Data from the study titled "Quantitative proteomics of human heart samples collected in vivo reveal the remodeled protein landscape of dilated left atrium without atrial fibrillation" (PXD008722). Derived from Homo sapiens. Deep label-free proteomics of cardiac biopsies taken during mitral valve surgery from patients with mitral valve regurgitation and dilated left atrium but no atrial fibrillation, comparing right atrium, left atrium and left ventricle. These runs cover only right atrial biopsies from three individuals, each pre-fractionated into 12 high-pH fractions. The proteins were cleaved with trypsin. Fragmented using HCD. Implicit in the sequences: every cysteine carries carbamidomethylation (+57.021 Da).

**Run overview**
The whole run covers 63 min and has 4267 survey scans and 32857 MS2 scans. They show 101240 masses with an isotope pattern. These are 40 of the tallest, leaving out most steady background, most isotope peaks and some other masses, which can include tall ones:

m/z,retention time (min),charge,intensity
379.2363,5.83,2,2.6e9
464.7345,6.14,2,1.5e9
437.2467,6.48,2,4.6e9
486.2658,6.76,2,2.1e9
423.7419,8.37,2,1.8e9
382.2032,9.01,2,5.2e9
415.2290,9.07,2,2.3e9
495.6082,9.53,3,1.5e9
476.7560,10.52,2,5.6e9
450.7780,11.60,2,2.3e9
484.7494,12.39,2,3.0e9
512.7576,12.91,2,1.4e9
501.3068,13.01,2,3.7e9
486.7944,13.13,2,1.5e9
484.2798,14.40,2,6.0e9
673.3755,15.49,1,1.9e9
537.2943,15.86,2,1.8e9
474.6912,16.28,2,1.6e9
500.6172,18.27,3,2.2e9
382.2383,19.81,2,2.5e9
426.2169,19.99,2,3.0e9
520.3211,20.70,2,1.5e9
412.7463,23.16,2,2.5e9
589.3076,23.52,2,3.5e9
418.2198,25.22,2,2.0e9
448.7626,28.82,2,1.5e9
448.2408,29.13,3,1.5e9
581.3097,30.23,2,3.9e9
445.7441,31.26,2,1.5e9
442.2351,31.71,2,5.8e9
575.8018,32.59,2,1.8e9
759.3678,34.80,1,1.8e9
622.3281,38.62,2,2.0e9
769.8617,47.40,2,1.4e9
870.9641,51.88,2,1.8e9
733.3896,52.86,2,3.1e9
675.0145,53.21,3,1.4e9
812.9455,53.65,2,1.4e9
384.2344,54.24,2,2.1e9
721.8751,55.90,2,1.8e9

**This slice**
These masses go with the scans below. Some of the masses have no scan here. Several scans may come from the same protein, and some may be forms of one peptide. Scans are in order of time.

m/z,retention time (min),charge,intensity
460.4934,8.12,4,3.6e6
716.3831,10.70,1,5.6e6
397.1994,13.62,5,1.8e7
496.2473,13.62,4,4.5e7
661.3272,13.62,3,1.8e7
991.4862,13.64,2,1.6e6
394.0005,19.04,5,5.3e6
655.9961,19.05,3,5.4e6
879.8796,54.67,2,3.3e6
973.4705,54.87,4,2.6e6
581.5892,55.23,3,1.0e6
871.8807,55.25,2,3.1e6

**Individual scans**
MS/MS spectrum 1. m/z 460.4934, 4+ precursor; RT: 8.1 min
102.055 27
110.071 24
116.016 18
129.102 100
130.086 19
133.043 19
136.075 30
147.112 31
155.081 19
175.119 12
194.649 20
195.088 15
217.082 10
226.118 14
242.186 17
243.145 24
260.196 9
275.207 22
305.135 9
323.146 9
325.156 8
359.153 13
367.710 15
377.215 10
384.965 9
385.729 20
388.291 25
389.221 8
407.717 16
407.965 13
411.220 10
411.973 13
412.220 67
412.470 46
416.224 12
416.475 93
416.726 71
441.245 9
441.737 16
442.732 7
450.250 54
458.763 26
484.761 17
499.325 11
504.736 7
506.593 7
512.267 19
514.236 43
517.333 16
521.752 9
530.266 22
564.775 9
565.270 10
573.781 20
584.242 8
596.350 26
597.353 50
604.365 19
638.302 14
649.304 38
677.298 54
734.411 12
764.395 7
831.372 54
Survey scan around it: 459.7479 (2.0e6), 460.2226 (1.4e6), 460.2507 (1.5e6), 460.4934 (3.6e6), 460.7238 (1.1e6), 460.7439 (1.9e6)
Suggested sequence: no peptide assigned

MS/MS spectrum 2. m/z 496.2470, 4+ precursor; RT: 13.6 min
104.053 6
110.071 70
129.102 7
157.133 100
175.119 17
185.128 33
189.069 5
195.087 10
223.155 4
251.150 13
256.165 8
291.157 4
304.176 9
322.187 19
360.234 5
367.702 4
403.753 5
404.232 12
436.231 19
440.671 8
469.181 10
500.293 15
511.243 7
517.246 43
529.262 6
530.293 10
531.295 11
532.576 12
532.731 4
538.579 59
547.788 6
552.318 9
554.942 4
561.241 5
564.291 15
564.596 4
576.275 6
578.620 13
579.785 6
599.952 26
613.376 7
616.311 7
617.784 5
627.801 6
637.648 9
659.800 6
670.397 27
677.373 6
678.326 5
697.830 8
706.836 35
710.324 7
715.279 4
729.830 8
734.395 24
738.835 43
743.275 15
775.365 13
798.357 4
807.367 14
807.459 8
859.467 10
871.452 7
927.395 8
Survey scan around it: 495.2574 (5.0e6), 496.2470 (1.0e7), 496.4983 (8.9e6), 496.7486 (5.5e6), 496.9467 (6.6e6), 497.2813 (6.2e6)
Suggested sequence: ALALHGTCTGEHGIGM(+15.99)GKR 99%
Source protein: Probable D-lactate dehydrogenase, mitochondrial (LDHD, Q86WU2)
Ion assignments:
104.053 → Imm-M
110.071 → Imm-H
157.133 → a2
175.119 → y1
185.128 → b2
195.087 → internal HG
223.155 → internal LH-28
251.150 → internal LH
256.165 → b3
291.157 → y8^3+
322.187 → internal ALH
360.234 → y3
367.702 → y7^2+
404.232 → y8-64^2+
436.231 → y8^2+
500.293 → y5-64
529.262 → y10^2+
538.579 → y15^3+
547.788 → y11-64^2+
564.291 → y5
576.275 → y16^3+
579.785 → y11^2+
599.952 → y17^3+
613.376 → y6-64
627.801 → y12-64^2+
637.648 → y18^3+
659.800 → y12^2+
670.397 → y7-64
677.373 → y6
678.326 → y13-64^2+
706.836 → y14-64^2+
710.324 → y13^2+
729.830 → y14-18^2+
734.395 → y7
738.835 → y14^2+
775.365 → y15-64^2+
798.357 → y15-18^2+
807.367 → y15^2+
807.459 → y8-64
871.452 → y8

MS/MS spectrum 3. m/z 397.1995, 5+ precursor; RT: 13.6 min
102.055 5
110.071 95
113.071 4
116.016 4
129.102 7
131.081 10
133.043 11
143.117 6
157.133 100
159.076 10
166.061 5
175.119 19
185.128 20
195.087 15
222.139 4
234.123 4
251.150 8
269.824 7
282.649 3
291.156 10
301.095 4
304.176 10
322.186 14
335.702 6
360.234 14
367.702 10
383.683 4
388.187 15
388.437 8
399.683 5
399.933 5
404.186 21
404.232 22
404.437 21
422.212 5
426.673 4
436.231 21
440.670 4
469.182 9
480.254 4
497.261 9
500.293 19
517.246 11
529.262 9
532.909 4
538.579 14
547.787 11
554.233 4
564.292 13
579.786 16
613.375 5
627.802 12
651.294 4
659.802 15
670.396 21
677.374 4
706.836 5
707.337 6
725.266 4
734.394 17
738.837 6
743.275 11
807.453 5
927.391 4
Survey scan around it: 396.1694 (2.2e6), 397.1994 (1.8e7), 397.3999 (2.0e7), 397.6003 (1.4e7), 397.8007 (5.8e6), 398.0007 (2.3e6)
Same neutral mass as scan 2, in a different charge state and at about the same time. Shared peaks include scan 2's y7^2+, y8^2+, y8^3+, y10^2+, y11^2+, y12^2+, y14^2+ and y15^3+.
Suggested sequence: ALALHGTCTGEHGIGM(+15.99)GKR 99%
Source protein: Probable D-lactate dehydrogenase, mitochondrial (LDHD, Q86WU2)
Ion assignments:
102.055 → Imm-E
110.071 → Imm-H
131.081 → internal GT-28
133.043 → Imm-C(cam)
157.133 → a2
159.076 → internal GT
175.119 → y1
185.128 → b2
195.087 → internal HG
251.150 → internal LH
282.649 → y5^2+
291.156 → y8^3+
322.186 → internal ALH
335.702 → y7-64^2+
360.234 → y3
367.702 → y7^2+
404.232 → y8-64^2+
436.231 → y8^2+
497.261 → y10-64^2+
500.293 → y5-64
529.262 → y10^2+
538.579 → y15^3+
547.787 → y11-64^2+
564.292 → y5
579.786 → y11^2+
613.375 → y6-64
627.802 → y12-64^2+
651.294 → y12-17^2+
659.802 → y12^2+
670.396 → y7-64
677.374 → y6
706.836 → y14-64^2+
707.337 → y14-64^2+ isotope
734.394 → y7
738.837 → y14^2+
807.453 → y8-64

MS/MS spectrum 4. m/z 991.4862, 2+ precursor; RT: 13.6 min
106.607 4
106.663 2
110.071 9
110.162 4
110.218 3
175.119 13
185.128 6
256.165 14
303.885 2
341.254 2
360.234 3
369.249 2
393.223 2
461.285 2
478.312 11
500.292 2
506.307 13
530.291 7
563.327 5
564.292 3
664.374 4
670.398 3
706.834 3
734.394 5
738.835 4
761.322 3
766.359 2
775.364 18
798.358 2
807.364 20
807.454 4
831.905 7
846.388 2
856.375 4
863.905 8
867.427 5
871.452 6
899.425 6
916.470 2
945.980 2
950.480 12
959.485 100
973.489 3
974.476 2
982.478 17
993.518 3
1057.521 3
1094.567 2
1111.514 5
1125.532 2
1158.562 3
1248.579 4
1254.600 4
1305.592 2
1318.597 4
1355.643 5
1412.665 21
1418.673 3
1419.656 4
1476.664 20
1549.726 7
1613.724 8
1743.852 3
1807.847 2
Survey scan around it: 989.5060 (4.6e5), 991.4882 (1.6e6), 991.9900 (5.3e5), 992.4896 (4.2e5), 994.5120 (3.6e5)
Same neutral mass as scan 2, in a different charge state and at about the same time. The peaks in common include that scan's b3, y1, y3, y5, y7, y8, y14^2+ and y15^2+.
Suggested sequence: ALALHGTCTGEHGIGM(+15.99)GKR 99%
Source protein: Probable D-lactate dehydrogenase, mitochondrial (LDHD, Q86WU2)
Ion assignments:
110.071 → Imm-H
175.119 → y1
185.128 → b2
256.165 → b3
341.254 → a4
360.234 → y3
369.249 → b4
478.312 → a5
500.292 → y5-64
506.307 → b5
563.327 → b6
564.292 → y5
664.374 → b7
670.398 → y7-64
706.834 → y14-64^2+
734.394 → y7
738.835 → y14^2+
775.364 → y15-64^2+
798.358 → y15-18^2+
807.364 → y15^2+
807.454 → y8-64
831.905 → y16-64^2+
863.905 → y16^2+
867.427 → y17-64^2+
871.452 → y8
899.425 → y17^2+
959.485 → prec-64^2+
982.478 → b10
993.518 → y10-64
1057.521 → y10
1094.567 → y11-64
1111.514 → b11
1158.562 → y11
1248.579 → b12
1254.600 → y12-64
1305.592 → b13
1318.597 → y12
1355.643 → y13-64
1412.665 → y14-64
1418.673 → b14
1419.656 → y13
1476.664 → y14
1549.726 → y15-64
1613.724 → y15
1743.852 → b18-64
1807.847 → b18

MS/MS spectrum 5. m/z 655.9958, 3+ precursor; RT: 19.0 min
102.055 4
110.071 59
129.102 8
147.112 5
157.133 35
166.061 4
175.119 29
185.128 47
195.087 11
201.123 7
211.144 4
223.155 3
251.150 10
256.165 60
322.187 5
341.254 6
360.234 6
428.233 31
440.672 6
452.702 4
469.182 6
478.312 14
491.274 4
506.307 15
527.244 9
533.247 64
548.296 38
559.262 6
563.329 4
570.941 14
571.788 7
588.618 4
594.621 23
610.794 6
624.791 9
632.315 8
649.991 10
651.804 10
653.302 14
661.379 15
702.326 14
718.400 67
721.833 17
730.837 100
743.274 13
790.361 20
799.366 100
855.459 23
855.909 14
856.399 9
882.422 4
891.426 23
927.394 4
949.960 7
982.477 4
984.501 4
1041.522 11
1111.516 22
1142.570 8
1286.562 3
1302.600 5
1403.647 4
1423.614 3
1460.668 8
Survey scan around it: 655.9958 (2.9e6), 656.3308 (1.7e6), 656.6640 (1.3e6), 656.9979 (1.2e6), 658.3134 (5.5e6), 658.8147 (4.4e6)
Against scan 4, this peptide measures about 15.99 Da lighter. Shared peaks include that scan's b2, b3, b5, b6, b10, b11, y1 and y3. Moved by the same mass: scan 4's y5 to 548.296, y7 to 718.400, y8 to 855.459, y10 to 1041.522, y11 to 1142.570.
Suggested sequence: ALALHGTCTGEHGIGMGKR 99%
Source protein: Probable D-lactate dehydrogenase, mitochondrial (LDHD, Q86WU2)
Ion assignments:
102.055 → Imm-E
110.071 → Imm-H
157.133 → a2
175.119 → y1
185.128 → b2
195.087 → internal HG
223.155 → internal LH-28
251.150 → internal LH
256.165 → b3
322.187 → internal ALH
360.234 → y3
428.233 → y8^2+
478.312 → a5
491.274 → y4
506.307 → b5
548.296 → y5
563.329 → b6
570.941 → y16^3+
571.788 → y11^2+
594.621 → y17^3+
624.791 → b12^2+
632.315 → y18^3+
649.991 → prec-18^3+
651.804 → y12^2+
653.302 → b13^2+
661.379 → y6
702.326 → y13^2+
718.400 → y7
721.833 → y14-18^2+
730.837 → y14^2+
790.361 → y15-18^2+
799.366 → y15^2+
855.459 → y8
855.909 → y16^2+
882.422 → y17-18^2+
891.426 → y17^2+
982.477 → b10
984.501 → y9
1041.522 → y10
1111.516 → b11
1142.570 → y11
1302.600 → y12
1403.647 → y13
1460.668 → y14

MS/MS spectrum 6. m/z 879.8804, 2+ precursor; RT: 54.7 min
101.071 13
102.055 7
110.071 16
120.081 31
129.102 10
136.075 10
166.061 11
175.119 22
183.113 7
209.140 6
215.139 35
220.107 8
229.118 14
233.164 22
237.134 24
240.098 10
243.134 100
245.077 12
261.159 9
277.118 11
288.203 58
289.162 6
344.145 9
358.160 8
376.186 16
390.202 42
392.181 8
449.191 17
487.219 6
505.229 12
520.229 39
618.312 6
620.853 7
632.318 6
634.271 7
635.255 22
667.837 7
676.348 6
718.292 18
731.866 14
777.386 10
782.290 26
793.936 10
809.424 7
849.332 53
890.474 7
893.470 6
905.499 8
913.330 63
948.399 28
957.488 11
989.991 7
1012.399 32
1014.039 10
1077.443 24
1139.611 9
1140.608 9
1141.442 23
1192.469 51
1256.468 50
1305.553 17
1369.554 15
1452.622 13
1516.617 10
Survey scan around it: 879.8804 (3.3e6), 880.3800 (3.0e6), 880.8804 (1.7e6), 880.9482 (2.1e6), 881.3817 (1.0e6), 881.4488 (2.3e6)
Suggested sequence: IEFLDEVMM(+15.99)DACNR 95%
Source protein: Probable D-lactate dehydrogenase, mitochondrial (LDHD, Q86WU2)
Ion assignments:
102.055 → Imm-E
120.081 → Imm-F
175.119 → y1
215.139 → a2
229.118 → internal LD
233.164 → internal FL-28
243.134 → b2
245.077 → internal DE
261.159 → internal FL
277.118 → internal EF
289.162 → y2
344.145 → internal DEV
358.160 → internal LDE
376.186 → internal FLD
390.202 → b3
449.191 → y3
505.229 → internal EFLD
520.229 → y4
618.312 → b5
635.255 → y5
718.292 → y6-64
782.290 → y6
849.332 → y7-64
913.330 → y7
948.399 → y8-64
1012.399 → y8
1077.443 → y9-64
1141.442 → y9
1192.469 → y10-64
1256.468 → y10
1305.553 → y11-64
1369.554 → y11
1452.622 → y12-64
1516.617 → y12

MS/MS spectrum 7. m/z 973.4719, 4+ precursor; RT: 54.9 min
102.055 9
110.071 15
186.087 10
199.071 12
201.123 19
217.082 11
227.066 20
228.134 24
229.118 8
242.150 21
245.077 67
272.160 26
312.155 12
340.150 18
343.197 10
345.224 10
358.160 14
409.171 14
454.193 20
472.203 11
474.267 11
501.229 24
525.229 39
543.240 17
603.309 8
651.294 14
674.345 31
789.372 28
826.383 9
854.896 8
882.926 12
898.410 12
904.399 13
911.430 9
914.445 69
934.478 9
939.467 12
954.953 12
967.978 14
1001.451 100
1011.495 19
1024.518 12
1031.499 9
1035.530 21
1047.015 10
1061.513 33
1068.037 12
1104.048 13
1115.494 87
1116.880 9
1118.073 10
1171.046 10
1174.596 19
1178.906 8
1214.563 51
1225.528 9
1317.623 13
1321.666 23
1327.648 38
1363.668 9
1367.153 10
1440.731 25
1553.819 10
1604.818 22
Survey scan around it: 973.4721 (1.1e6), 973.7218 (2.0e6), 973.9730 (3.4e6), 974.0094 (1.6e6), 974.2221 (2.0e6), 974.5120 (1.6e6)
Suggested sequence: EDLNASGLTGSIVGHVGDGNFHCILLVNPDDAEELGR 99%
Source protein: Probable D-lactate dehydrogenase, mitochondrial (LDHD, Q86WU2)
Ion assignments:
102.055 → a1
110.071 → Imm-H
186.087 → internal NA
201.123 → internal SI
217.082 → a2
227.066 → b2-18
228.134 → internal LN
229.118 → internal DL
245.077 → b2
272.160 → internal GLT
340.150 → b3-18
345.224 → y3
358.160 → b3
454.193 → b4-18
472.203 → b4
474.267 → y4
501.229 → y9^2+
525.229 → b5-18
543.240 → b5
603.309 → y5
674.345 → y6
789.372 → y7
904.399 → y8
1001.451 → y9
1115.494 → y10
1116.880 → y32^3+
1171.046 → y21^2+
1214.563 → y11
1317.623 → y24^2+
1327.648 → y12
1367.153 → y25^2+
1440.731 → y13
1553.819 → y14

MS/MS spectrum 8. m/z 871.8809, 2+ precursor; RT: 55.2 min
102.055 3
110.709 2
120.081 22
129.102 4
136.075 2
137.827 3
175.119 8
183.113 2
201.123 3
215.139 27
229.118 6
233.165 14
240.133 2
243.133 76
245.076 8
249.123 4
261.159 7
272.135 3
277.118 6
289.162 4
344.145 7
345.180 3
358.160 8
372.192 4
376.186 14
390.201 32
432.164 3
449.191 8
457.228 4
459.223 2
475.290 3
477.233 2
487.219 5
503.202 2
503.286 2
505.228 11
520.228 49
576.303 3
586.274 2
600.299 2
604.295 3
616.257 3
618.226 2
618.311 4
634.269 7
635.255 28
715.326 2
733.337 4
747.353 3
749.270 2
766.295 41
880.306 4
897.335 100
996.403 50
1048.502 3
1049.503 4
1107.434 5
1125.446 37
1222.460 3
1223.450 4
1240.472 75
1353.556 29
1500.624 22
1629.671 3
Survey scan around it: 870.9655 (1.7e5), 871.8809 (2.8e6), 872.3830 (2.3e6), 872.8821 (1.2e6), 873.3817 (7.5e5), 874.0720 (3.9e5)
Against scan 6, this peptide measures about 16.00 Da lighter. Shared peaks include that scan's b2, b3, b5, y1, y2, y3, y4 and y5. Shifted by that mass: that scan's y6 to 766.295, y7 to 897.335, y8 to 996.403, y9 to 1125.446, y10 to 1240.472.
Suggested sequence: IEFLDEVMMDACNR 99%
Source protein: Probable D-lactate dehydrogenase, mitochondrial (LDHD, Q86WU2)
Ion assignments:
102.055 → Imm-E
120.081 → Imm-F
175.119 → y1
201.123 → internal LD-28
215.139 → a2
229.118 → internal LD
233.165 → internal FL-28
243.133 → b2
245.076 → internal DE
249.123 → internal EF-28
261.159 → internal FL
272.135 → y2-17
277.118 → internal EF
289.162 → y2
344.145 → internal DEV
358.160 → internal LDE
372.192 → b3-18
376.186 → internal FLD
390.201 → b3
432.164 → y3-17
449.191 → y3
457.228 → internal LDEV
475.290 → a4
503.202 → y4-17
503.286 → b4
505.228 → internal EFLD
520.228 → y4
600.299 → b5-18
618.226 → y5-17
618.311 → b5
635.255 → y5
747.353 → b6
749.270 → y6-17
766.295 → y6
880.306 → y7-17
897.335 → y7
996.403 → y8
1107.434 → y9-18
1125.446 → y9
1222.460 → y10-18
1223.450 → y10-17
1240.472 → y10
1353.556 → y11
1500.624 → y12
1629.671 → y13

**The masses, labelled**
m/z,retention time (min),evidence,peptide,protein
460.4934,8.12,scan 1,unassigned,-
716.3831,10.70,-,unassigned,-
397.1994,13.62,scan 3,ALALHGTCTGEHGIGM(+15.99)GKR,LDHD
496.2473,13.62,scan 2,ALALHGTCTGEHGIGM(+15.99)GKR,LDHD
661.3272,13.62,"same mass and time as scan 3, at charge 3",ALALHGTCTGEHGIGM(+15.99)GKR,LDHD
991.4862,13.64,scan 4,ALALHGTCTGEHGIGM(+15.99)GKR,LDHD
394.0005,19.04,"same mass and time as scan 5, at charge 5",ALALHGTCTGEHGIGMGKR,LDHD
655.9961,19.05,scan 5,ALALHGTCTGEHGIGMGKR,LDHD
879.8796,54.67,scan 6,IEFLDEVMM(+15.99)DACNR,LDHD
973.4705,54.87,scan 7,EDLNASGLTGSIVGHVGDGNFHCILLVNPDDAEELGR,LDHD
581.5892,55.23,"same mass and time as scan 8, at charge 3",IEFLDEVMMDACNR,LDHD
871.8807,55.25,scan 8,IEFLDEVMMDACNR,LDHD

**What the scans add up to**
- Scans 2, 3, 4, 5, 6, 7 and 8: 3 peptides of Probable D-lactate dehydrogenase, mitochondrial (LDHD, Q86WU2). These scans cover residues 299-312, 407-443 and 455-473 of its 507 residues.